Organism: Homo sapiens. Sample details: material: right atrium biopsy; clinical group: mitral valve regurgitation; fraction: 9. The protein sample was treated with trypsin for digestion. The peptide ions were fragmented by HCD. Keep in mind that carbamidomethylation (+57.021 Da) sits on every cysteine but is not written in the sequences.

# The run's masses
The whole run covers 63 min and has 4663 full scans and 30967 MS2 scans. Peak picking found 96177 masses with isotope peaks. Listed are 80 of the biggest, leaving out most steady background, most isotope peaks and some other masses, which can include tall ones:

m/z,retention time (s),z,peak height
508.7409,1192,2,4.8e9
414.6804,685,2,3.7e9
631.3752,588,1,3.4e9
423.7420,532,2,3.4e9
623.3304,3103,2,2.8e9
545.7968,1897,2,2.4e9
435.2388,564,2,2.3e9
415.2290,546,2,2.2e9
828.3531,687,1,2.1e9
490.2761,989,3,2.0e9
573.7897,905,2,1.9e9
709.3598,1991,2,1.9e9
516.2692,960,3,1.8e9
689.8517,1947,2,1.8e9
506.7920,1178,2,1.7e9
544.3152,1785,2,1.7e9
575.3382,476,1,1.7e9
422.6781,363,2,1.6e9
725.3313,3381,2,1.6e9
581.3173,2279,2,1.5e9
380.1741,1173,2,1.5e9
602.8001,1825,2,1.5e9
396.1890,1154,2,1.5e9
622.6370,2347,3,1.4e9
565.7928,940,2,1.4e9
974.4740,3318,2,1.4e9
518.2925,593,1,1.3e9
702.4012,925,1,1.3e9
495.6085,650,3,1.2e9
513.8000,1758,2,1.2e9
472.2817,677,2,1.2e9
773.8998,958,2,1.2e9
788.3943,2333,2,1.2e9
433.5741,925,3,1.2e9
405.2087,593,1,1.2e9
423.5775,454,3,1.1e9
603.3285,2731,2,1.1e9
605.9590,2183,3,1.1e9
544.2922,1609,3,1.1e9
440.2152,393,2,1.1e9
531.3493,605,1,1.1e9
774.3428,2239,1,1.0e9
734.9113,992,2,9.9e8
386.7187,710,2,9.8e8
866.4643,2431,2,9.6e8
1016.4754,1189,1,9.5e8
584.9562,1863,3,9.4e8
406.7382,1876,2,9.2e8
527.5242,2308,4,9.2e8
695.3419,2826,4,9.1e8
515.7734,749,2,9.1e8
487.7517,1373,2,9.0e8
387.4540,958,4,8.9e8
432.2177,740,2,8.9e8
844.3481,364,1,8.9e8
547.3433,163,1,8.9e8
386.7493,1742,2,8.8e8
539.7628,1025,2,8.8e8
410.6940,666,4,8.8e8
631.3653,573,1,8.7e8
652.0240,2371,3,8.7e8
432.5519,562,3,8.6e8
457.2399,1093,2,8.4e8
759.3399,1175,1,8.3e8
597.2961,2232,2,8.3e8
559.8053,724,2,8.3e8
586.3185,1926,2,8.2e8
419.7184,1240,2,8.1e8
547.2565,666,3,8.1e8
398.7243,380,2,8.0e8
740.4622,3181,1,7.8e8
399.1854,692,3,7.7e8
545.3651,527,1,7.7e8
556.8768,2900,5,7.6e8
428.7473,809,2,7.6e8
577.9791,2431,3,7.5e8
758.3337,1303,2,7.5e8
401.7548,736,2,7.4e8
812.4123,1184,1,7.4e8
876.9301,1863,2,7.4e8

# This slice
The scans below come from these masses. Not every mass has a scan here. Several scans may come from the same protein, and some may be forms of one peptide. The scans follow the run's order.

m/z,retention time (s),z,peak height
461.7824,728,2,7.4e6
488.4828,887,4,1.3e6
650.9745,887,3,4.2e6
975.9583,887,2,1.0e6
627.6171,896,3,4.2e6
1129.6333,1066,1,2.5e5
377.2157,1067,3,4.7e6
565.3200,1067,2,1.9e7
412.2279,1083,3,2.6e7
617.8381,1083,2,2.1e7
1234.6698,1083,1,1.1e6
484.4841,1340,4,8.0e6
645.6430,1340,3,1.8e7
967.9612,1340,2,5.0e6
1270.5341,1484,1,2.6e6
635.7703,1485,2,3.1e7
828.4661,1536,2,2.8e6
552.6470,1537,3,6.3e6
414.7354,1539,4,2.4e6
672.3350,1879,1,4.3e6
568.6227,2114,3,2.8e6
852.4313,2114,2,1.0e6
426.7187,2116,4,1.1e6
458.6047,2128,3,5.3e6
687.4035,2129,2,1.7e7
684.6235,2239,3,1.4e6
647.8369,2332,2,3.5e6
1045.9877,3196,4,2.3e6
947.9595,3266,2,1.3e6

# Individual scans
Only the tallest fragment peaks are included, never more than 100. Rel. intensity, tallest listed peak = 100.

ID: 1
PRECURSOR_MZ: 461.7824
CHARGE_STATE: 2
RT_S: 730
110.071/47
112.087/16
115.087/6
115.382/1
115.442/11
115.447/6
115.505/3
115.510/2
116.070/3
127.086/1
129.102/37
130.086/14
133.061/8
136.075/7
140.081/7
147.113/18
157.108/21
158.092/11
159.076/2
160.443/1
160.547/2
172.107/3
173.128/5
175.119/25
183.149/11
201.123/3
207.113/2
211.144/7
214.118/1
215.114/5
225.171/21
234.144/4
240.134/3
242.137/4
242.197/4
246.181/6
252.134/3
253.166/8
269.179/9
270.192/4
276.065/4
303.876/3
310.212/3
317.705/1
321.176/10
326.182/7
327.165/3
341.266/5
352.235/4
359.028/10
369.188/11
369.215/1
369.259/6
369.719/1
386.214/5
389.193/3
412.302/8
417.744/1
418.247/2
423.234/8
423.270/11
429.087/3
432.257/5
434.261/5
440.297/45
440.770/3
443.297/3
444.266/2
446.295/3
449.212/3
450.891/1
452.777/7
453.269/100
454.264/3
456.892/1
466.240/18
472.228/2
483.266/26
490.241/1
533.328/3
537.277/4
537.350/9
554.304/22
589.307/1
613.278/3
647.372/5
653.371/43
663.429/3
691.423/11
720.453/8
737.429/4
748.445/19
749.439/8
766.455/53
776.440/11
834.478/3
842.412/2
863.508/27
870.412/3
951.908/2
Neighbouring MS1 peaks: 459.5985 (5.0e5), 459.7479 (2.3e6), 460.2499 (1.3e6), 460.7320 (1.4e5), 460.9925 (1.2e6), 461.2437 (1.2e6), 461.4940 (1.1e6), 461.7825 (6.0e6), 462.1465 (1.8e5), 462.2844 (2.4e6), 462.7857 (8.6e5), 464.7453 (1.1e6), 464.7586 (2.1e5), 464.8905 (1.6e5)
Explained peaks: y1 +R = 175.119, y4 +PGG = 386.214, y5 +P = 483.266, y5^2 = 242.137, y6 +A = 554.304, y7 +V = 653.371, y8 +I = 766.455, b2 +RI = 270.192, b3 +V = 369.259, b4 +A = 440.297, b5 +P = 537.350, b5^2 = 269.179, b6^2 +P = 317.705, b7 +G = 691.423, b8 +G = 748.445, y1-H2O = 157.108, y1-NH3 = 158.092, y2-NH3 = 215.114, y4-NH3 = 369.188, y5-NH3 = 466.240, y6-NH3 = 537.277, b2-NH3 = 253.166, b3-NH3 = 352.235, b4-NH3 = 423.270, a2 = 242.197, a3 = 341.266, a4 = 412.302, a7 = 663.429, a8 = 720.453, precursor-H2O^2 = 452.777, precursor-NH3^2 = 453.269, internal PPG = 252.134, R-NH3 immonium = 112.087
Possible identities:
1) RIVAPPGGR (0.99)
From: Dihydropyrimidinase-related protein 2 (DPYSL2, Q16555) (or a close relative)
Likely interfering peptide: GSIKEMSHHPPGHTVVK, charge 4, m/z 460.99; its peaks: y1 = 147.113, y2 = 246.181, y4 = 446.295, y7 = 737.429, y8 = 834.478, b8 = 870.412

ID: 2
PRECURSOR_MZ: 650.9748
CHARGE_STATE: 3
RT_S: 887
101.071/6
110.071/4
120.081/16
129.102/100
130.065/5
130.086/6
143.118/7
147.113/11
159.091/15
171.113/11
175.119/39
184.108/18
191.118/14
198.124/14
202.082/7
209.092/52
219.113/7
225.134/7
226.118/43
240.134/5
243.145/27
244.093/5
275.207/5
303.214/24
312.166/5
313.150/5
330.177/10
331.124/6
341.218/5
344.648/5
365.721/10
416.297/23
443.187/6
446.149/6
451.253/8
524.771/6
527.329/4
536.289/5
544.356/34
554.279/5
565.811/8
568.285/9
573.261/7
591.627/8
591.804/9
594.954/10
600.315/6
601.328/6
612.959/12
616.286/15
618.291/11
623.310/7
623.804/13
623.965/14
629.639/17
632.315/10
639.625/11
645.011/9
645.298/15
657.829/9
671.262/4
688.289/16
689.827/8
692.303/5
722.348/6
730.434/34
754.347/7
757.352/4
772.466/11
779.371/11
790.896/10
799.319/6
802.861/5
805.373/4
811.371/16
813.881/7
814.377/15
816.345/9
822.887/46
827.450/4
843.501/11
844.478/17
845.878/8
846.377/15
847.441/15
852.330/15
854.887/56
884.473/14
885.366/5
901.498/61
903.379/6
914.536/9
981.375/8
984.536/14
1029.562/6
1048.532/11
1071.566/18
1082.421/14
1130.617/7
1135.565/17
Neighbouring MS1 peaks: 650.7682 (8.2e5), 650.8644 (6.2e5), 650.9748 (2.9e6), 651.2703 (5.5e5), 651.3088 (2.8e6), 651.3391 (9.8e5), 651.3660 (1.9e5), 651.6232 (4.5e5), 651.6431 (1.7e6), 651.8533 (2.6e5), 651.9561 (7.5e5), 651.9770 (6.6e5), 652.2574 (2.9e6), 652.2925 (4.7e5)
Explained peaks: y1 +R = 175.119, y2 +K = 303.214, y3 +I = 416.297, y4 +Q = 544.356, y5 +W = 730.434, y5^2 = 365.721, y6 +N = 844.478, y7 +G = 901.498, y7^2 = 451.253, y8 +M(ox) = 1048.532, y8^2 = 524.771, y9 +S = 1135.565, y9^2 = 568.285, y10^2 +Q = 632.315, y11^2 +D = 689.827, y12^2 +E = 754.347, y13^2 +N = 811.371, y14^2 +S = 854.887, y15^3 +K = 612.959, b2 +NK = 243.145, b3 +S = 330.177, b5 +NE = 573.261, b6 +D = 688.289, b6^2 = 344.648, b7 +Q = 816.345, b8 +S = 903.379, y4-NH3 = 527.329, y6-NH3 = 827.450, y7-NH3 = 884.473, y8-CH4SO = 984.536, y9-CH4SO = 1071.566, y9-CH4SO^2 = 536.289, y10-CH4SO^2 = 600.315, y10-H2O^2 = 623.310, y10-NH3^2 = 623.804, y11-CH4SO^2 = 657.829, y12-CH4SO^2 = 722.348, y13-CH4SO^2 = 779.371, y13-NH3^2 = 802.861, y14-CH4SO^2 = 822.887, y14-H2O^2 = 845.878, y14-NH3^2 = 846.377, b2-H2O = 225.134, b2-NH3 = 226.118, b3-H2O = 312.166, b3-NH3 = 313.150, b6-NH3 = 671.262, b7-NH3 = 799.319, b8-H2O = 885.366, b8-H2O^2 = 443.187, precursor-CH4SO^3 = 629.639, precursor-NH3^3 = 645.298, internal SN = 202.082, internal NE = 244.093, internal SNE = 331.124, internal SNED = 446.149, Q immonium = 101.071, W immonium = 159.091
Possible identities:
1) NKSNEDQSM(ox)GNWQIKR (0.99)
From: Prelamin-A/C (LMNA, P02545)

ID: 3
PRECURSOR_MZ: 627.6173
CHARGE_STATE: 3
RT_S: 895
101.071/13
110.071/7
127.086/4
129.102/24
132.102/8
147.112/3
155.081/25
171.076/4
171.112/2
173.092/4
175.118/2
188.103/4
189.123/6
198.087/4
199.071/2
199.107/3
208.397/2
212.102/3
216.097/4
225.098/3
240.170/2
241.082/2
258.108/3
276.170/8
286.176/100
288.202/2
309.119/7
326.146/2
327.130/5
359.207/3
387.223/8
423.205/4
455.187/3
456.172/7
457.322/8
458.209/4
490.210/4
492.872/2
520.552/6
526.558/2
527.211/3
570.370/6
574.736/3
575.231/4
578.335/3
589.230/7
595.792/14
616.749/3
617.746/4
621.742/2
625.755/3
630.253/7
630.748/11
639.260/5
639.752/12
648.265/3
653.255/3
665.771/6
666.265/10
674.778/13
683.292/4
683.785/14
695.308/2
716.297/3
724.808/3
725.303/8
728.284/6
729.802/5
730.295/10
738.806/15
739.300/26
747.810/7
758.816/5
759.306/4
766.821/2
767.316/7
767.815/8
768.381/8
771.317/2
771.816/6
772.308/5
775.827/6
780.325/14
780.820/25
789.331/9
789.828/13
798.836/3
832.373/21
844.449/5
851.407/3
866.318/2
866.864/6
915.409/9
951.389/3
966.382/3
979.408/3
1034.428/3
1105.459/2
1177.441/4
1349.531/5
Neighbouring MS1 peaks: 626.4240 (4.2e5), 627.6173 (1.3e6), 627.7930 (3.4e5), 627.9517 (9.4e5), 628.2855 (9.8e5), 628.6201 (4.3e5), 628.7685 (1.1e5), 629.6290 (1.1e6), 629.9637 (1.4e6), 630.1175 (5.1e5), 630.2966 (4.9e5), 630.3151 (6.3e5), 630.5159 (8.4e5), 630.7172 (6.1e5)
Explained peaks: y1 +I = 132.102, y2 +G = 189.123, y3 +P = 286.176, y4 +T = 387.223, b2 +QS = 216.097, b12^2 = 648.265, b13^2 +A = 683.785, b14^2 +Q = 747.810, y2-H2O = 171.112, b2-H2O = 198.087, b2-NH3 = 199.071, b3-H2O = 326.146, b3-NH3 = 327.130, b4-H2O = 455.187, b4-NH3 = 456.172, b5-NH3 = 527.211, b7-H2O = 728.284, b8-NH3 = 866.318, b11-NH3 = 1177.441, b11-NH3^2 = 589.230, b12-H2O^2 = 639.260, b12-NH3^2 = 639.752, b13-NH3 = 1349.531, b13-H2O^2 = 674.778, b14-H2O^2 = 738.806, b14-NH3^2 = 739.300, b15-H2O^2 = 789.331, b15-NH3^2 = 789.828, b17-NH3^2 = 866.864, a1 = 101.071, a2 = 188.103, internal PG-CO = 127.086, internal PG = 155.081, internal TA = 173.092, internal TP = 199.107, internal HS = 225.098, internal QE = 258.108, H immonium = 110.071
Possible identities:
1) QSQEASN(deam)HSSHTAQTPGI (0.80)
2) another sequence or form (0.20)
From: Large ribosomal subunit protein bL17m (MRPL17, Q9NRX2), if the peptide is right

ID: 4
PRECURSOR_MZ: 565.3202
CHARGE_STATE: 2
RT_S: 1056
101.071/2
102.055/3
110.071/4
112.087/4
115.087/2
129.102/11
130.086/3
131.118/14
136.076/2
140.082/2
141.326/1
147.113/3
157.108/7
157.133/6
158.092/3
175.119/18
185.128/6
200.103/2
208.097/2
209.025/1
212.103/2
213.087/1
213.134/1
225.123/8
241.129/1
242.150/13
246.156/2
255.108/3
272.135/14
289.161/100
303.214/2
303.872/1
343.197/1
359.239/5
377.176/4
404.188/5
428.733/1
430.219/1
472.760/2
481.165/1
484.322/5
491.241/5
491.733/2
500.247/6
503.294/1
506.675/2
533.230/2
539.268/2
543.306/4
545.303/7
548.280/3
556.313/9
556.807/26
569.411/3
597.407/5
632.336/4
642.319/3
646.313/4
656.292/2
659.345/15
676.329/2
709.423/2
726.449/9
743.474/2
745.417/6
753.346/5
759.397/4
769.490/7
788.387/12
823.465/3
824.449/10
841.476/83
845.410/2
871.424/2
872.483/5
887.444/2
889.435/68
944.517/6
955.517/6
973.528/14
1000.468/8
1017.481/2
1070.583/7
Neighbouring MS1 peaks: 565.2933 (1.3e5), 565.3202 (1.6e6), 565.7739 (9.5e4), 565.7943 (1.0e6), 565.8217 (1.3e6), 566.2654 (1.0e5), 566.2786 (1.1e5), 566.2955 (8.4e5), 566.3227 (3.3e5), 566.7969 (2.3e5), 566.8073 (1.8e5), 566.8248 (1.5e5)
Explained peaks: y1 +R = 175.119, y2 +N = 289.161, y3 +D = 404.188, y4 +E = 533.230, y5 +I = 646.313, y6 +I = 759.397, y7 +I = 872.483, y8 +T = 973.528, b4 = 484.322, b5 +I = 597.407, b6 +E = 726.449, b7 +D = 841.476, b8 +N = 955.517, y1-H2O = 157.108, y1-NH3 = 158.092, y2-NH3 = 272.135, b2-NH3 = 241.129, b6-NH3 = 709.423, b7-H2O = 823.465, b7-NH3 = 824.449, a5 = 569.411, precursor-H2O^2 = 556.313, precursor-NH3^2 = 556.807, E immonium = 102.055, R-NH3 immonium = 112.087
Possible identities:
1) RTIIIEDNR (0.99)
From: Mitochondrial import inner membrane translocase subunit Tim21 (TIMM21, Q9BVV7)
Likely interfering peptide: LQTENGELAR, charge 2, m/z 565.79; its peaks: b2 = 242.150, y2 = 246.156, b3 = 343.197, y3 = 359.239, y5 = 545.303, y6 = 659.345, y7 = 788.387, y8 = 889.435

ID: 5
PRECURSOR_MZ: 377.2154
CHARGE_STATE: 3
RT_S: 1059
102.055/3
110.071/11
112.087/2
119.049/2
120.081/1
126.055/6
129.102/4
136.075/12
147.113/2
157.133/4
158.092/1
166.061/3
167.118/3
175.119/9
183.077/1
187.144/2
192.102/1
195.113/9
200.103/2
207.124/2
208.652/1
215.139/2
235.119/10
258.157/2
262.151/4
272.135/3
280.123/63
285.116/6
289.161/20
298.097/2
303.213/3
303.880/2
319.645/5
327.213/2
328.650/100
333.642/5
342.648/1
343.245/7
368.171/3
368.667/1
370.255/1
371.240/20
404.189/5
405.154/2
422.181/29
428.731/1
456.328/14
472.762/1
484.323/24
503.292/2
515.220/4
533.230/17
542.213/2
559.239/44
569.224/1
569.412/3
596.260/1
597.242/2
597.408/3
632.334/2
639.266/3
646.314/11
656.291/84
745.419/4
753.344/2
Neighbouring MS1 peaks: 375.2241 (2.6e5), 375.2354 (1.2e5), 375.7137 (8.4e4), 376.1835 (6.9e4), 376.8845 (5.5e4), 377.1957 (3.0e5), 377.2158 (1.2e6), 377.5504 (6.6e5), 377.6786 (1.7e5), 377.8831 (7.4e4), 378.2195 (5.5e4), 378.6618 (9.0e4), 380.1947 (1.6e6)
The same neutral mass as scan 4, in a different charge state and at about the same time. The peaks in common include that scan's b4, b5, y1, y2, y3, y4 and y5.
Explained peaks: y1 +R = 175.119, y2 +N = 289.161, y3 +D = 404.189, y4 +E = 533.230, y5 +I = 646.314, b2 +RT = 258.157, b3 +I = 371.240, b4 +I = 484.323, b5 +I = 597.408, y1-NH3 = 158.092, y2-NH3 = 272.135, y4-H2O = 515.220, a3 = 343.245, a4 = 456.328, a5 = 569.412, E immonium = 102.055, R-NH3 immonium = 112.087
Possible identities:
1) RTIIIEDNR (0.99)
From: Mitochondrial import inner membrane translocase subunit Tim21 (TIMM21, Q9BVV7)

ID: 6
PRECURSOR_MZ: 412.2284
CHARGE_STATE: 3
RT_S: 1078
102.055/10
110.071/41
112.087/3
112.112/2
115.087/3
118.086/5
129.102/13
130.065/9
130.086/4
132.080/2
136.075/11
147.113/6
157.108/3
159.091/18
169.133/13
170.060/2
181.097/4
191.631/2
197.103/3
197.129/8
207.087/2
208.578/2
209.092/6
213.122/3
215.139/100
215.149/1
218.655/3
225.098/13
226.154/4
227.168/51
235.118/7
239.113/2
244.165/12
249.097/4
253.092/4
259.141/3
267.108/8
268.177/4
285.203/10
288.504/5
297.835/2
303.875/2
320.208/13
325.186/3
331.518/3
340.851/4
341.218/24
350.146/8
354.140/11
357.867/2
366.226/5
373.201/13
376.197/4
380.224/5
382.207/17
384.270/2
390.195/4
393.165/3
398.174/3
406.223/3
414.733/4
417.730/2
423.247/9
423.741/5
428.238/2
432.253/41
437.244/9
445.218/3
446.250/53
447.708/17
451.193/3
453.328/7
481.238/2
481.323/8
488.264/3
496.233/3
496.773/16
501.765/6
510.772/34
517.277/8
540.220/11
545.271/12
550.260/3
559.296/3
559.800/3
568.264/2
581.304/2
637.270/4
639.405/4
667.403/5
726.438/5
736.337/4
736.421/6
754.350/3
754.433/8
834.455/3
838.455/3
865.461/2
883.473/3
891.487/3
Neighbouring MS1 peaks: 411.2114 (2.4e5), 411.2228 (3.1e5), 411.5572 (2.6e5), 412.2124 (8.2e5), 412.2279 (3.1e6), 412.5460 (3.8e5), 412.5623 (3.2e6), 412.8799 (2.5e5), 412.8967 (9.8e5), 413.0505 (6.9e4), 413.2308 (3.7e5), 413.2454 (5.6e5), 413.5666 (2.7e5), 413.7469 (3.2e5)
Explained peaks: y1 +V = 118.086, y2 +P = 215.139, y4 +HE = 481.238, y6 +WS = 754.350, b2 +RK = 285.203, b3^2 +P = 191.631, b4 +V = 481.323, b5 +W = 667.403, b6 +S = 754.433, b7 +H = 891.487, b7^2 = 446.250, b8^2 +E = 510.772, b9^2 +P = 559.296, y2-H2O = 197.129, y5-H2O = 550.260, y6-H2O = 736.337, b2-NH3 = 268.177, b6-H2O = 736.421, b7-H2O^2 = 437.244, b8-H2O^2 = 501.765, a4 = 453.328, a5 = 639.405, a6 = 726.438, precursor-H2O^3 = 406.223, internal SHE = 354.140, internal SHEP = 451.193, internal WSHE = 540.220, E immonium = 102.055, H immonium = 110.071, R-NH3 immonium = 112.087, W immonium = 159.091, b9^2+i = 559.800
Possible identities:
1) RKPVWSHEPV (0.99)
From: Enoyl-CoA hydratase domain-containing protein 3, mitochondrial (ECHDC3, Q96DC8)

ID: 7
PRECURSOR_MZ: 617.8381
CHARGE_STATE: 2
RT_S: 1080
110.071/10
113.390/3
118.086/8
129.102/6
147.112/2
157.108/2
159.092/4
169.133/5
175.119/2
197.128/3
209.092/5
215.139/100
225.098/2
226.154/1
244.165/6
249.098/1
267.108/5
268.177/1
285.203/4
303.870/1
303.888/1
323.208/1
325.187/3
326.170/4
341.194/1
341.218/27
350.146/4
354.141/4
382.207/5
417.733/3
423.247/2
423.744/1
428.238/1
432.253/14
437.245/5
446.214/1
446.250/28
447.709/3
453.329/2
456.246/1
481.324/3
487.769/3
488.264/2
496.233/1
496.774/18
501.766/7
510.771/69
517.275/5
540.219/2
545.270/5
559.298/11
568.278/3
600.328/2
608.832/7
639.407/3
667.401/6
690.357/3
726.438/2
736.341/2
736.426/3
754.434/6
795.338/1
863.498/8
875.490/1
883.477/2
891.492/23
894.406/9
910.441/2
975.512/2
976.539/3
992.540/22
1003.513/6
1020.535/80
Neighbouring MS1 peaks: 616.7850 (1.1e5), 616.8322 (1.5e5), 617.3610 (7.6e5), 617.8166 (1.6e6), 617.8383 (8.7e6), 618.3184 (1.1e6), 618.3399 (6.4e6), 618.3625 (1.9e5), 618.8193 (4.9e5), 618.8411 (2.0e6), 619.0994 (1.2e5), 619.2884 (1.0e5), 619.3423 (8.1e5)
Same neutral mass as scan 6, at another charge and at about the same time. Recurring here: scan 6's b5, b6, b7, b7^2, b8^2, b9^2, y1 and y2.
Explained peaks: y1 +V = 118.086, y2 +P = 215.139, b2 +RK = 285.203, b4 +PV = 481.324, b5 +W = 667.401, b6 +S = 754.434, b7 +H = 891.492, b7^2 = 446.250, b8 +E = 1020.535, b8^2 = 510.771, b9^2 +P = 559.298, y2-H2O = 197.128, y3-H2O = 326.170, y6-H2O = 736.341, b2-NH3 = 268.177, b6-H2O = 736.426, b7-H2O^2 = 437.245, b8-NH3 = 1003.513, b8-H2O^2 = 501.766, a4 = 453.329, a5 = 639.407, a6 = 726.438, a7 = 863.498, a8 = 992.540, precursor-H2O^2 = 608.832, internal SH = 225.098, internal KP = 226.154, internal HE-H2O = 249.098, internal HE = 267.108, internal SHE = 354.141, internal WSHE = 540.219, H immonium = 110.071, W immonium = 159.092
Possible identities:
1) RKPVWSHEPV (0.99)
From: Enoyl-CoA hydratase domain-containing protein 3, mitochondrial (ECHDC3, Q96DC8)

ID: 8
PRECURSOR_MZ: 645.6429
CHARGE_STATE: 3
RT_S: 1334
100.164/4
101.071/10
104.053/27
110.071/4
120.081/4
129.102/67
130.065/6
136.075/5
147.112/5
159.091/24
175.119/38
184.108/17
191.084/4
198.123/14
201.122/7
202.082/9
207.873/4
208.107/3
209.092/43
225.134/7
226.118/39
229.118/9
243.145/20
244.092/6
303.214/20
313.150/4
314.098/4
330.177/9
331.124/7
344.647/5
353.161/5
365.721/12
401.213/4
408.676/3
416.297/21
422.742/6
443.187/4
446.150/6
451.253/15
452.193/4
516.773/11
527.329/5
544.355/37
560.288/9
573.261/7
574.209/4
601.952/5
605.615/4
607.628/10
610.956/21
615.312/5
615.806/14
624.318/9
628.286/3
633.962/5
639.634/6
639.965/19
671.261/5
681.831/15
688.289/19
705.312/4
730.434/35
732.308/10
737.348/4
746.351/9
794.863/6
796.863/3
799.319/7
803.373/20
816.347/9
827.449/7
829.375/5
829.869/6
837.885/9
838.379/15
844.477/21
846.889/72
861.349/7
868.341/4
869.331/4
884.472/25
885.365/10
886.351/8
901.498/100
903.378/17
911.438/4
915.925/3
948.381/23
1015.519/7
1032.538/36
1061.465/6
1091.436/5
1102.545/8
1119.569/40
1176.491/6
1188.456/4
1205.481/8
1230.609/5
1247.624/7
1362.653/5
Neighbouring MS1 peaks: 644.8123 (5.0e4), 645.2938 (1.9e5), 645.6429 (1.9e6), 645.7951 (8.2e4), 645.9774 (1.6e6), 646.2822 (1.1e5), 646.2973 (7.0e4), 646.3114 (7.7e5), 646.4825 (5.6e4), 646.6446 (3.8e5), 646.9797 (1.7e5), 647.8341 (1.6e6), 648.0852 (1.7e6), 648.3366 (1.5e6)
Compared with scan 2, this peptide measures about 16.00 Da lighter. Recurring here: that scan's y2, y3, y4, y5, y5^2, y6, y7 and y7^2. Moved by the same mass, divided by the ion's charge: scan 2's y8 to 1032.538, y8^2 to 516.773, y9 to 1119.569, y9^2 to 560.288, y10^2 to 624.318.
Explained peaks: y1 +R = 175.119, y2 +K = 303.214, y3 +I = 416.297, y4 +Q = 544.355, y5 +W = 730.434, y5^2 = 365.721, y6 +N = 844.477, y6^2 = 422.742, y7 +G = 901.498, y7^2 = 451.253, y8 +M = 1032.538, y8^2 = 516.773, y9 +S = 1119.569, y9^2 = 560.288, y10 +Q = 1247.624, y10^2 = 624.318, y11 +D = 1362.653, y11^2 = 681.831, y12^2 +E = 746.351, y13^2 +N = 803.373, y14^2 +S = 846.889, y15^3 +K = 607.628, b2 +NK = 243.145, b3 +S = 330.177, b5 +NE = 573.261, b6 +D = 688.289, b6^2 = 344.647, b7 +Q = 816.347, b7^2 = 408.676, b8 +S = 903.378, b8^2 = 452.193, b10 +MG = 1091.436, b11 +N = 1205.481, y4-NH3 = 527.329, y6-NH3 = 827.449, y7-NH3 = 884.472, y8-NH3 = 1015.519, y9-NH3 = 1102.545, y10-NH3 = 1230.609, y10-H2O^2 = 615.312, y10-NH3^2 = 615.806, y12-H2O^2 = 737.348, y13-NH3^2 = 794.863, y14-H2O^2 = 837.885, y14-NH3^2 = 838.379, b2-H2O = 225.134, b2-NH3 = 226.118, b3-NH3 = 313.150, b6-NH3 = 671.261, b7-NH3 = 799.319, b8-H2O = 885.365, b8-NH3 = 886.351, b8-H2O^2 = 443.187, b11-NH3 = 1188.456, precursor-H2O^3 = 639.634, precursor-NH3^3 = 639.965, internal SN = 202.082, internal NE = 244.092, internal SNE = 331.124, internal SNED = 446.150, Q immonium = 101.071, M immonium = 104.053, W immonium = 159.091
Possible identities:
1) NKSNEDQSMGNWQIKR (0.98)
From: Prelamin-A/C (LMNA, P02545)

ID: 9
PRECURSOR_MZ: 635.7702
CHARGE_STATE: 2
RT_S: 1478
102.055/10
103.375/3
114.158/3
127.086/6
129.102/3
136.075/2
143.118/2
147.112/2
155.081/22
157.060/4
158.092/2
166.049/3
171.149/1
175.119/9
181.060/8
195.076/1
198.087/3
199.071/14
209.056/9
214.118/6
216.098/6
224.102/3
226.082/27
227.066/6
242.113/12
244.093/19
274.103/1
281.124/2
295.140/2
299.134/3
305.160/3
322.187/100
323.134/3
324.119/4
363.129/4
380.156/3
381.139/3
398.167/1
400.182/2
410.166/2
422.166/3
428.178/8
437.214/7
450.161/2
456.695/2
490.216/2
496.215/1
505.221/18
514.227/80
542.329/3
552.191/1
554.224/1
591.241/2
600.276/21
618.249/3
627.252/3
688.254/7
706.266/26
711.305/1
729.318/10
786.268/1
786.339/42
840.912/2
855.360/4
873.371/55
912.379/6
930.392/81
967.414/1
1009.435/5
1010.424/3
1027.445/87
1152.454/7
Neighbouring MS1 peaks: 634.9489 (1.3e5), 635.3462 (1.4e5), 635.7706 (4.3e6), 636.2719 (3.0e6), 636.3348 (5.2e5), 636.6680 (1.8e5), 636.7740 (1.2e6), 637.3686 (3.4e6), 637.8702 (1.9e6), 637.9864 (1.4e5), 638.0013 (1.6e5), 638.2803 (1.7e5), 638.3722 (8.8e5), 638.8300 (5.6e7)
Explained peaks: y1 +R = 175.119, y2 +F = 322.187, y3 +D = 437.214, y4 +Y = 600.276, y5 +E = 729.318, y6 +G = 786.339, y7 +S = 873.371, y8 +G = 930.392, y9 +P = 1027.445, y9^2 = 514.227, b2 +EN = 244.093, b4 +PG = 398.167, y1-NH3 = 158.092, y2-NH3 = 305.160, y5-H2O = 711.305, y7-H2O = 855.360, y8-H2O = 912.379, y8-H2O^2 = 456.695, y9-H2O = 1009.435, y9-NH3 = 1010.424, y9-H2O^2 = 505.221, b2-H2O = 226.082, b2-NH3 = 227.066, b3-H2O = 323.134, b3-NH3 = 324.119, b4-H2O = 380.156, b4-NH3 = 381.139, a1 = 102.055, a2 = 216.098, precursor-NH3^2 = 627.252, internal PG-CO = 127.086, internal PG = 155.081, internal PGS-H2O = 224.102, internal PGS = 242.113, internal SGE = 274.103, internal PGSG = 299.134, internal PGSGE = 428.178, internal PGSGEY = 591.241, Y immonium = 136.075
Possible identities:
1) ENPGSGEYDFR (0.99)
From: Mitochondrial import inner membrane translocase subunit Tim21 (TIMM21, Q9BVV7)

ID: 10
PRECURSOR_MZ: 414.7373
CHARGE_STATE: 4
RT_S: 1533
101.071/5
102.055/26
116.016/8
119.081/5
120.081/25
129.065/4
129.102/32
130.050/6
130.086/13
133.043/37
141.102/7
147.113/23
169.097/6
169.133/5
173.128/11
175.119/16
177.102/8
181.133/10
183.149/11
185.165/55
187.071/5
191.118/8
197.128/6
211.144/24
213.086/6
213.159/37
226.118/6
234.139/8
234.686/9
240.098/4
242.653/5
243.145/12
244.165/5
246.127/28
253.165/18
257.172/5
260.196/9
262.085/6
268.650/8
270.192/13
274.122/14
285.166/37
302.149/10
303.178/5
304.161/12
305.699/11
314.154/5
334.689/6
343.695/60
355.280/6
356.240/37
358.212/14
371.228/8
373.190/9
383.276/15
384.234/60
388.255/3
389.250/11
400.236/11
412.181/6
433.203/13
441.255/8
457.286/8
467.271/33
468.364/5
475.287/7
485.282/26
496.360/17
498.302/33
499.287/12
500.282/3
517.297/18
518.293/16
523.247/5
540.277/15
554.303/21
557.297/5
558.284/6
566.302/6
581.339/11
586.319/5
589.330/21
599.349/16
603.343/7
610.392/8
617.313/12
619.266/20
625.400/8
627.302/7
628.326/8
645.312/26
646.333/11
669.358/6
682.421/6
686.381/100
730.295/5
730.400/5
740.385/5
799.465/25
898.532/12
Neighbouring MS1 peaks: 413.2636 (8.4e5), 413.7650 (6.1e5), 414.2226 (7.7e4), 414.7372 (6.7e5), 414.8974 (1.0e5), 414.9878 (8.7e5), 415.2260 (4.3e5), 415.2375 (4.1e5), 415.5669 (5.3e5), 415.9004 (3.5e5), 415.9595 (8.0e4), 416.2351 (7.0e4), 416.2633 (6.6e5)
Explained peaks: y1 +K = 147.113, y3 +NK = 389.250, y4 +E = 518.293, y5 +A = 589.330, y6 +P = 686.381, y6^2 = 343.695, y7 +L = 799.465, y7^2 = 400.236, y8 +V = 898.532, b3 +RAG = 285.166, b4 +V = 384.234, b5 +T = 485.282, b5^2 = 243.145, b6 +C = 645.312, y1-H2O = 129.102, y1-NH3 = 130.086, y4-H2O = 500.282, y6-NH3 = 669.358, y6-H2O^2 = 334.689, y8-NH3^2 = 441.255, b5-H2O = 467.271, b5-H2O^2 = 234.139, b6-H2O = 627.302, b6-H2O^2 = 314.154, b7-H2O = 740.385, a3 = 257.172, a4 = 356.240, a5 = 457.286, a6 = 617.313, internal CIV = 373.190, internal PAEN = 412.181, internal PAENK = 540.277, E immonium = 102.055, C(cam) immonium = 133.043
Possible identities:
1) RAGVTCIVLPAENKK (0.99)
From: Lon protease homolog, mitochondrial (LONP1, P36776)
Likely interfering peptide: IRLDTEEQLK, charge 3, m/z 415.57; its peaks: y2 = 260.196, b2 = 270.192, b3 = 383.276, y3 = 388.255, b4 = 498.302, y4 = 517.297, b5 = 599.349

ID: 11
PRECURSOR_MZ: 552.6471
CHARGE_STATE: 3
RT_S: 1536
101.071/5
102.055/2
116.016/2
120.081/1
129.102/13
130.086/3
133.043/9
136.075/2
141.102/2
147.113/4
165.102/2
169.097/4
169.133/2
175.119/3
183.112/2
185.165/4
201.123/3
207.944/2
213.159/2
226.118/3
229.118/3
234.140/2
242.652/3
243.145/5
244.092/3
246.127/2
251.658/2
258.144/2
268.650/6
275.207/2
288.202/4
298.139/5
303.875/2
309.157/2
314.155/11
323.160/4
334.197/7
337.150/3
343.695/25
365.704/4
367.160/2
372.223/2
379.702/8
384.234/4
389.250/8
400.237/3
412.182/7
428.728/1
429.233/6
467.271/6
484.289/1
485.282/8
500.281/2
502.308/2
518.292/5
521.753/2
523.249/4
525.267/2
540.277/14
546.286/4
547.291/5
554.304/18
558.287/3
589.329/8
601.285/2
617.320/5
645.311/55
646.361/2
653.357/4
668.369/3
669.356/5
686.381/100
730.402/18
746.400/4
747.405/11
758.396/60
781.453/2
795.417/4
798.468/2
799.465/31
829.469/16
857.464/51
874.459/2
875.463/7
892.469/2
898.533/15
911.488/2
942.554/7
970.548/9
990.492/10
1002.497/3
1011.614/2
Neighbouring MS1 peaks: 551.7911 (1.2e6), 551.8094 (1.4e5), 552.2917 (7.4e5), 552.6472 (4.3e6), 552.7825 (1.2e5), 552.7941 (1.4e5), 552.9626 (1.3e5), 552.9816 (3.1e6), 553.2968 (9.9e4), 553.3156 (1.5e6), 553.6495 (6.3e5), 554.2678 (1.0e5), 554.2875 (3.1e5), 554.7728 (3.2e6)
The same neutral mass as scan 10, in a different charge state and at about the same time. Recurring here: scan 10's y3, y4, y5, y6, y6^2, y7, y7^2 and y8.
Explained peaks: y1 +K = 147.113, y2 +K = 275.207, y3 +N = 389.250, y4 +E = 518.292, y5 +A = 589.329, y6 +P = 686.381, y6^2 = 343.695, y7 +L = 799.465, y7^2 = 400.237, y8 +V = 898.533, y9 +I = 1011.614, b4 = 384.234, b5 +T = 485.282, b5^2 = 243.145, b6 +C = 645.311, b6^2 = 323.160, b7 +I = 758.396, b7^2 = 379.702, b8 +V = 857.464, b8^2 = 429.233, b9 +L = 970.548, y1-H2O = 129.102, y1-NH3 = 130.086, y3-NH3 = 372.223, y4-H2O = 500.281, y6-H2O = 668.369, y6-NH3 = 669.356, y7-H2O = 781.453, b5-H2O = 467.271, b5-H2O^2 = 234.140, b6-H2O^2 = 314.155, b14-H2O^2 = 746.400, a6 = 617.320, a7 = 730.402, a8 = 829.469, a9 = 942.554, internal PA-CO = 141.102, internal PA = 169.097, internal VT-H2O = 183.112, internal IV-CO = 185.165, internal VT = 201.123, internal IV = 213.159, internal EN = 244.092, internal GVT = 258.144, internal PAE = 298.139, internal PAEN = 412.182, internal PAENK = 540.277, E immonium = 102.055, C(cam) immonium = 133.043
Possible identities:
1) RAGVTCIVLPAENKK (0.99)
From: Lon protease homolog, mitochondrial (LONP1, P36776)

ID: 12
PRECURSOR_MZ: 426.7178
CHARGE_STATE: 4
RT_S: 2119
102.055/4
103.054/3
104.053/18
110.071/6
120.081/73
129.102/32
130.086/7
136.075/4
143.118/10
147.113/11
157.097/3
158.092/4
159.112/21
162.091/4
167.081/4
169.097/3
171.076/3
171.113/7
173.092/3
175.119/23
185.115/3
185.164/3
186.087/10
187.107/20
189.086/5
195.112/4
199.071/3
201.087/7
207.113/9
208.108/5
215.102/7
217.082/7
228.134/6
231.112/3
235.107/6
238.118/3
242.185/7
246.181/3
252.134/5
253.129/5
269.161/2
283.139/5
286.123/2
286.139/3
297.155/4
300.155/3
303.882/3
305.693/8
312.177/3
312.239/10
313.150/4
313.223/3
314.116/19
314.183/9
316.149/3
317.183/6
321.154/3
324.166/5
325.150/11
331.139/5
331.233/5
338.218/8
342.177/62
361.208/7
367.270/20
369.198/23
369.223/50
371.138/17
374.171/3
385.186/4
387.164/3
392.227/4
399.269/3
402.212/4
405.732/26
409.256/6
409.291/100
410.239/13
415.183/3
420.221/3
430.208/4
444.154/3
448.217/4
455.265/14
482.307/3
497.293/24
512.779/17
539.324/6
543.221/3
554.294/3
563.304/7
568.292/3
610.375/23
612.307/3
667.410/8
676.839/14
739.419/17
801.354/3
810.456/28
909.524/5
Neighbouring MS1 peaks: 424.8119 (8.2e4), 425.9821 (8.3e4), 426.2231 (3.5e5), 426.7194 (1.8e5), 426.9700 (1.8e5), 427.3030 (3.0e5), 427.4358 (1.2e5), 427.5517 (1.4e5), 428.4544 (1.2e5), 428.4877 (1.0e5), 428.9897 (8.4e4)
Explained peaks: y1 +R = 175.119, y2 +H = 312.177, y3 +G = 369.198, y4 +K = 497.293, y5 +I = 610.375, y5^2 = 305.693, y6 +E = 739.419, y7 +A = 810.456, y7^2 = 405.732, y8 +V = 909.524, y8^2 = 455.265, y9^2 +D = 512.779, y10^2 +T = 563.304, b2 +FS = 235.107, b5 +VGG = 448.217, y1-NH3 = 158.092, y6-H2O^2 = 361.208, y10-H2O^2 = 554.294, y13-H2O^2 = 676.839, b5-H2O = 430.208, a2 = 207.113, a5 = 420.221, internal DVA = 286.139, internal VAE = 300.155, internal TDV = 316.149, internal DVAE = 415.183, E immonium = 102.055, M immonium = 104.053, H immonium = 110.071, F immonium = 120.081
Possible identities:
1) FSVGGMTDVAEIKGHR (0.99)
From: Lon protease homolog, mitochondrial (LONP1, P36776)

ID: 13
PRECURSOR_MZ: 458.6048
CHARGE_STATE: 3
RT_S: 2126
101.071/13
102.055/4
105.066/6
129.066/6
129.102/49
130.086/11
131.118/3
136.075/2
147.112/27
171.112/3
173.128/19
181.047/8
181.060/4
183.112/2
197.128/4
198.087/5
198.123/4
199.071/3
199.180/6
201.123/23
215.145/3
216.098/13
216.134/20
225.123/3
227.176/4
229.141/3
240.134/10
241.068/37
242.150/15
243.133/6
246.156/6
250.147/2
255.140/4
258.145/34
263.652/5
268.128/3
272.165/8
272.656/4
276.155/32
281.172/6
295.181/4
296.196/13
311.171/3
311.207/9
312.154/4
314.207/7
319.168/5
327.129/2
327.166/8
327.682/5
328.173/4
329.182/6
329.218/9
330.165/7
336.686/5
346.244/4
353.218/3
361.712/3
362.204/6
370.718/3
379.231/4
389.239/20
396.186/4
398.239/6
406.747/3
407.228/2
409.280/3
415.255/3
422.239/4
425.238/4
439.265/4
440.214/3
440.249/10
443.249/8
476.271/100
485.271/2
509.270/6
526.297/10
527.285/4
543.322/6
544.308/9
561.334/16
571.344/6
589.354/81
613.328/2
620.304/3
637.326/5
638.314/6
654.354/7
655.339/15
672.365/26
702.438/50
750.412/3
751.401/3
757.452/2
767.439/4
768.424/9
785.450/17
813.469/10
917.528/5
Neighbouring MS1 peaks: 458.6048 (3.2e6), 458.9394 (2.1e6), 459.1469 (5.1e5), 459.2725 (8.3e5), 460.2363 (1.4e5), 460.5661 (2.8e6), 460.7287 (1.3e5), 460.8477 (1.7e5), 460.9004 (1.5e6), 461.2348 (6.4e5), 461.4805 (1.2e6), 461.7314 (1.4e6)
Explained peaks: y1 +K = 147.112, y2 +E = 276.155, y3 +L = 389.239, y4 +S = 476.271, y5 +L = 589.354, y5^2 = 295.181, y6 +L = 702.438, y8 +SQ = 917.528, b2 +SK = 216.134, b3 +L = 329.218, b4^2 +Q = 229.141, b5 +S = 544.308, b5^2 = 272.656, b6 +Q = 672.365, b6^2 = 336.686, b7 +L = 785.450, y1-H2O = 129.102, y1-NH3 = 130.086, y2-H2O = 258.145, y5-H2O = 571.344, y7-NH3 = 813.469, y7-H2O^2 = 406.747, b2-H2O = 198.123, b3-H2O = 311.207, b4-H2O = 439.265, b4-NH3 = 440.249, b5-H2O = 526.297, b5-NH3 = 527.285, b5-H2O^2 = 263.652, b6-H2O = 654.354, b6-NH3 = 655.339, b6-H2O^2 = 327.682, b6-NH3^2 = 328.173, b7-H2O = 767.439, b7-NH3 = 768.424, a7 = 757.452, internal LS-CO = 173.128, internal LS-H2O = 183.112, internal QS-H2O = 198.087, internal LL-CO = 199.180, internal LS = 201.123, internal QS = 216.098, internal LE-H2O = 225.123, internal LL = 227.176, internal LQ = 242.150, internal LE = 243.133, internal LLS-H2O = 296.196, internal LQS-H2O = 311.171, internal SLE-H2O = 312.154, internal LLS = 314.207, internal LQS = 329.182, internal SLE = 330.165, internal LSLE = 443.249, Q immonium = 101.071, E immonium = 102.055
Possible identities:
1) SKLQSQLLSLEK (0.99)
From: Dynamin-2 (DNM2, P50570)

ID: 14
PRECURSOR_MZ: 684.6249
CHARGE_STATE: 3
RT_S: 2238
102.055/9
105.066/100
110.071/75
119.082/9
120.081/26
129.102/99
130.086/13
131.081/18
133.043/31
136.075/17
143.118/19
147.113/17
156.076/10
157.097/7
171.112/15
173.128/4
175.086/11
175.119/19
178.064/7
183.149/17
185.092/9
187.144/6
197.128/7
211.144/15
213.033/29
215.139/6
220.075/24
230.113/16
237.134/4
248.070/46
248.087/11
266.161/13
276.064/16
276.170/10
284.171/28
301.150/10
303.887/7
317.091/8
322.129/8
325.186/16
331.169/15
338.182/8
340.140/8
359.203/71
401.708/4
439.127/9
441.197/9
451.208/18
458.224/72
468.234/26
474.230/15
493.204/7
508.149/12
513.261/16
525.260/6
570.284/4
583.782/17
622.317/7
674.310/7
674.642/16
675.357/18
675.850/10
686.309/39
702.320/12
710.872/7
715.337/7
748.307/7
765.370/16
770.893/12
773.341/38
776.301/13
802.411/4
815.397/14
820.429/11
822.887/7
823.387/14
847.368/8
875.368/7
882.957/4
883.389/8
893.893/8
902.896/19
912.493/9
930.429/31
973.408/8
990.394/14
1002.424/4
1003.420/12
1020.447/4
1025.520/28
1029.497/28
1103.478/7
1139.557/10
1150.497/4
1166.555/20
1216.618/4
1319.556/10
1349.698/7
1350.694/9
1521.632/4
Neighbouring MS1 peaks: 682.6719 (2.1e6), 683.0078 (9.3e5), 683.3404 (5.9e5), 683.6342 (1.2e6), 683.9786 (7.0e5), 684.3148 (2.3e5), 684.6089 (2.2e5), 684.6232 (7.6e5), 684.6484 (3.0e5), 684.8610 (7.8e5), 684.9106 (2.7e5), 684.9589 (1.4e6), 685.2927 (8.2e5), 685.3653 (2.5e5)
Explained peaks: y1 +K = 147.113, y2 +H = 284.171, y5 +SEW(ox) = 702.320, y6 +I = 815.397, y7 +D = 930.429, y8 +V = 1029.497, y9 +H = 1166.555, y9^2 = 583.782, y12^2 +YSL = 765.370, y13^2 +D = 822.887, y14^2 +C = 902.896, b2 +SC = 248.070, y1-H2O = 129.102, y1-NH3 = 130.086, y2-H2O = 266.161, y3-H2O = 468.234, y14-H2O^2 = 893.893, a2 = 220.075, internal SLH = 338.182, internal CDY = 439.127, E immonium = 102.055, H immonium = 110.071, C(cam) immonium = 133.043, Y immonium = 136.075, y13^2+i = 823.387
Possible identities:
1) SCCDYSLHVDISEW(ox)HK (0.75)
2) another sequence or form (0.25)
From: Dihydropyrimidinase-related protein 2 (DPYSL2, Q16555), if the peptide is right

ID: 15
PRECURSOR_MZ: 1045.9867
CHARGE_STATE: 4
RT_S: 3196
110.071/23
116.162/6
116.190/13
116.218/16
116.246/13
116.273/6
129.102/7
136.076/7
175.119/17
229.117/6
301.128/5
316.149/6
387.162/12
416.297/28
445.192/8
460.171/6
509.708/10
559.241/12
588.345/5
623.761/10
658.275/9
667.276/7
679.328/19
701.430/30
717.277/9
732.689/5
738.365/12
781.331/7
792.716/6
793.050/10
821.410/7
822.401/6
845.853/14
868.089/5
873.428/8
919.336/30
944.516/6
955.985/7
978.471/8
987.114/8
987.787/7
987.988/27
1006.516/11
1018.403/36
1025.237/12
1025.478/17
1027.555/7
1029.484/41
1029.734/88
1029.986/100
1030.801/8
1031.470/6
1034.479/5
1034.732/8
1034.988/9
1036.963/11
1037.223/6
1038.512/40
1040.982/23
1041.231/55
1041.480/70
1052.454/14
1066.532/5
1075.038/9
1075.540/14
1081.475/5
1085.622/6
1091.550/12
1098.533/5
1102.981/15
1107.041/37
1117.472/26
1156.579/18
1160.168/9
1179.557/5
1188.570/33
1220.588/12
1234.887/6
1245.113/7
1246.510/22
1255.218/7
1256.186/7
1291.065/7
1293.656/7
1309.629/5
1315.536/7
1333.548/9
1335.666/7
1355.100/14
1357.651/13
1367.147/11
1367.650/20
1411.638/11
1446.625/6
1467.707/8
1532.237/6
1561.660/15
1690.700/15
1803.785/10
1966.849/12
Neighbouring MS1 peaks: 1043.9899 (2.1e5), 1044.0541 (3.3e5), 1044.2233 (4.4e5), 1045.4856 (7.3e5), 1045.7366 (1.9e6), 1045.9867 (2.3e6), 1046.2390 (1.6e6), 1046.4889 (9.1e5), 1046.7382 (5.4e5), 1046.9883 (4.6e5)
Explained peaks: y1 +R = 175.119, y3 +KL = 416.297, y5 +GD = 588.345, y6 +L = 701.430, y8 +QD = 944.516, y9 +M(ox) = 1091.550, y10 +E = 1220.588, y11 +H = 1357.651, y11^2 = 679.328, y17^2 = 987.988, y18^2 +T = 1038.512, y19^2 +H = 1107.041, y19^3 = 738.365, y20^2 +Y = 1188.570, y20^3 = 792.716, y21^2 +I = 1245.113, y22^2 +E = 1309.629, y22^3 = 873.428, y23^2 +D = 1367.147, y25^3 +SL = 978.471, b3 +RDD = 387.162, b6 +SNE = 717.277, b8 +SD = 919.336, b8^2 = 460.171, b9 +V = 1018.403, b9^2 = 509.708, b10 +V = 1117.472, b10^2 = 559.241, b11 +E = 1246.510, b11^2 = 623.761, b12 +S = 1333.548, b12^2 = 667.276, b13 +L = 1446.625, b14 +D = 1561.660, b14^2 = 781.331, b15 +E = 1690.700, b15^2 = 845.853, b16 +I = 1803.785, b17 +Y = 1966.849, b18^2 +H = 1052.454, b19^2 +T = 1102.981, b23^2 = 1291.065, b24^2 +Q = 1355.100, b25^2 +I = 1411.638, b26^3 +H = 987.114, b30^3 = 1160.168, b33^3 +LGD = 1255.218, y9-CH4SO = 1027.555, y11-CH4SO = 1293.656, y17-CH4SO^2 = 955.985, y18-CH4SO^2 = 1006.516, y19-CH4SO^2 = 1075.038, y19-NH3^2 = 1098.533, y20-CH4SO^2 = 1156.579, y20-H2O^2 = 1179.557, b12-H2O = 1315.536, b12-H2O^2 = 658.275, precursor-CH4SO^4 = 1029.484, precursor-H2O^4 = 1040.982, precursor-NH3^4 = 1041.231, internal VE = 229.117, internal YH = 301.128, internal VES = 316.149, internal ESLD = 445.192, H immonium = 110.071, Y immonium = 136.076, y20^3+i = 793.050, precursor-CH4SO^4+i = 1029.734, precursor-CH4SO^4+2i = 1029.986, precursor-NH3^4+i = 1041.480, y19-CH4SO^2+i = 1075.540, y23^2+i = 1367.650
Possible identities:
1) RDDSNESDVVESLDEIYHTGTFAQIHEM(ox)QDLGDKLR via the M+2 peak (0.99)
From: Lon protease homolog, mitochondrial (LONP1, P36776)

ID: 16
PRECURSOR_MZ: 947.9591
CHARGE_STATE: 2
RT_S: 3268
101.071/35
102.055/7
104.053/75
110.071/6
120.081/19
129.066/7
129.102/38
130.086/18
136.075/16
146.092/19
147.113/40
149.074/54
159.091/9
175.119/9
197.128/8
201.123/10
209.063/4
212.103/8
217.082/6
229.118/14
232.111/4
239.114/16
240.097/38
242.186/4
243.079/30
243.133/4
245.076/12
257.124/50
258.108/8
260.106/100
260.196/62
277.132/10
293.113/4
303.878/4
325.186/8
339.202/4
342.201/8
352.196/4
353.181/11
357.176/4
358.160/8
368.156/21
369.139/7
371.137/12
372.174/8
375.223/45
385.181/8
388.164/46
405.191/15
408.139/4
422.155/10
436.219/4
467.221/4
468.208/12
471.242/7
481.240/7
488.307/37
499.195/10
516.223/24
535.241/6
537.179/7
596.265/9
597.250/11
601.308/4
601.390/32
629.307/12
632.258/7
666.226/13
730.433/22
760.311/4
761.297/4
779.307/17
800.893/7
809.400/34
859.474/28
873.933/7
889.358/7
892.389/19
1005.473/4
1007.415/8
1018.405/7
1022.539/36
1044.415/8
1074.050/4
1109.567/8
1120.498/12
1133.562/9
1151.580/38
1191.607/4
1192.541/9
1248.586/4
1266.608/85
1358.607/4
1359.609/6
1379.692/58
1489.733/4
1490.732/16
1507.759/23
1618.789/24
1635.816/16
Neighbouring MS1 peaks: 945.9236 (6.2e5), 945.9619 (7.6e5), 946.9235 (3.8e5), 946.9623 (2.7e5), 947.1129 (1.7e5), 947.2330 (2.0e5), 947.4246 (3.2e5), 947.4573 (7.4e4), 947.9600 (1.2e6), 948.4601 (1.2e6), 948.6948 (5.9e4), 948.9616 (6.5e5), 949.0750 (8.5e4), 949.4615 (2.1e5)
Explained peaks: y1 +K = 147.113, y2 +I = 260.196, y3 +D = 375.223, y4 +L = 488.307, y5 +L = 601.390, y6 +E = 730.433, y7 +Q(deam) = 859.474, y8 +Y = 1022.539, y9 +E = 1151.580, y10 +D = 1266.608, y11 +L = 1379.692, y12 +Q = 1507.759, y13 +Q = 1635.816, b2 +MQ = 260.106, b3 +Q = 388.164, b4 +Q = 516.223, b5 +L = 629.307, y1-H2O = 129.102, y1-NH3 = 130.086, y2-H2O = 242.186, y9-H2O = 1133.562, y12-H2O = 1489.733, y12-NH3 = 1490.732, y13-NH3 = 1618.789, y13-H2O^2 = 809.400, b2-NH3 = 243.079, b3-NH3 = 371.137, b4-NH3 = 499.195, a2 = 232.111, a5 = 601.308, internal LD-CO = 201.123, internal DE-CO = 217.082, internal LD = 229.118, internal EL = 243.133, internal DE = 245.076, internal QQ = 257.124, internal EY = 293.113, internal LLD = 342.201, internal QLD = 357.176, internal LDE = 358.160, internal Q(deam)EL = 372.174, internal QQQ = 385.181, internal DEY = 408.139, internal EYQ(deam) = 422.155, internal ELLD = 471.242, internal YQ(deam)EL = 535.241, internal DEYQ(deam) = 537.179, Q immonium = 101.071, E immonium = 102.055, M immonium = 104.053, Y immonium = 136.075
Possible identities:
1) MQQQLDEYQ(deam)ELLDIK (0.99)
From: Prelamin-A/C (LMNA, P02545)

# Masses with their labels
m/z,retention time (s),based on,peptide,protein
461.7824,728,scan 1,RIVAPPGGR,DPYSL2 (or a close relative)
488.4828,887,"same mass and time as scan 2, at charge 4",NKSNEDQSM(ox)GNWQIKR,LMNA
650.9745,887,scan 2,NKSNEDQSM(ox)GNWQIKR,LMNA
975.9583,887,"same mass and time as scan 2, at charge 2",NKSNEDQSM(ox)GNWQIKR,LMNA
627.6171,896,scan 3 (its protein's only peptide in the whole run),QSQEASN(deam)HSSHTAQTPGI (uncertain),"MRPL17, if the peptide is right (rests on one peptide)"
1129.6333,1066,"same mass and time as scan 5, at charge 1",RTIIIEDNR,TIMM21
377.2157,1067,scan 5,RTIIIEDNR,TIMM21
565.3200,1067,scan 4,RTIIIEDNR,TIMM21
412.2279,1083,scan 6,RKPVWSHEPV,ECHDC3
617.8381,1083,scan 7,RKPVWSHEPV,ECHDC3
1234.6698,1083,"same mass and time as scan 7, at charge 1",RKPVWSHEPV,ECHDC3
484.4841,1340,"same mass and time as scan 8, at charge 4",NKSNEDQSMGNWQIKR,LMNA
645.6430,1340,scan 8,NKSNEDQSMGNWQIKR,LMNA
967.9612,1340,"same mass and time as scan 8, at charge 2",NKSNEDQSMGNWQIKR,LMNA
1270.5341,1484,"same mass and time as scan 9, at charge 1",ENPGSGEYDFR,TIMM21
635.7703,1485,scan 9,ENPGSGEYDFR,TIMM21
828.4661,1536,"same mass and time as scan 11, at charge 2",RAGVTCIVLPAENKK,LONP1
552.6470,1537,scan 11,RAGVTCIVLPAENKK,LONP1
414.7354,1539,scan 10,RAGVTCIVLPAENKK,LONP1
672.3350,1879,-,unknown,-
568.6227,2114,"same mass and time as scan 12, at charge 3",FSVGGMTDVAEIKGHR,LONP1
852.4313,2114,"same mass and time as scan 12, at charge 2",FSVGGMTDVAEIKGHR,LONP1
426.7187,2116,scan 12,FSVGGMTDVAEIKGHR,LONP1
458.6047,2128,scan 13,SKLQSQLLSLEK,DNM2
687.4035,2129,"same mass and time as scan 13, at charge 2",SKLQSQLLSLEK,DNM2
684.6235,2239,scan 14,SCCDYSLHVDISEW(ox)HK (uncertain),"DPYSL2, if the peptide is right"
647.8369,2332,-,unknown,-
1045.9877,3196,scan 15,RDDSNESDVVESLDEIYHTGTFAQIHEM(ox)QDLGDKLR via the M+2 peak,LONP1
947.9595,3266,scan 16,MQQQLDEYQ(deam)ELLDIK,LMNA

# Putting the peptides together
- Scans 2, 8 and 16: 2 peptides of Prelamin-A/C (LMNA, P02545). These scans cover residues 352-366 and 456-471 of its 664 residues.
- Scans 4, 5 and 9: 2 peptides of Mitochondrial import inner membrane translocase subunit Tim21 (TIMM21, Q9BVV7). These scans cover residues 214-224 and 236-244 of its 248 residues.
- Scans 10, 11, 12 and 15: 3 peptides of Lon protease homolog, mitochondrial (LONP1, P36776). These scans cover residues 170-205, 547-562 and 904-918 of its 959 residues.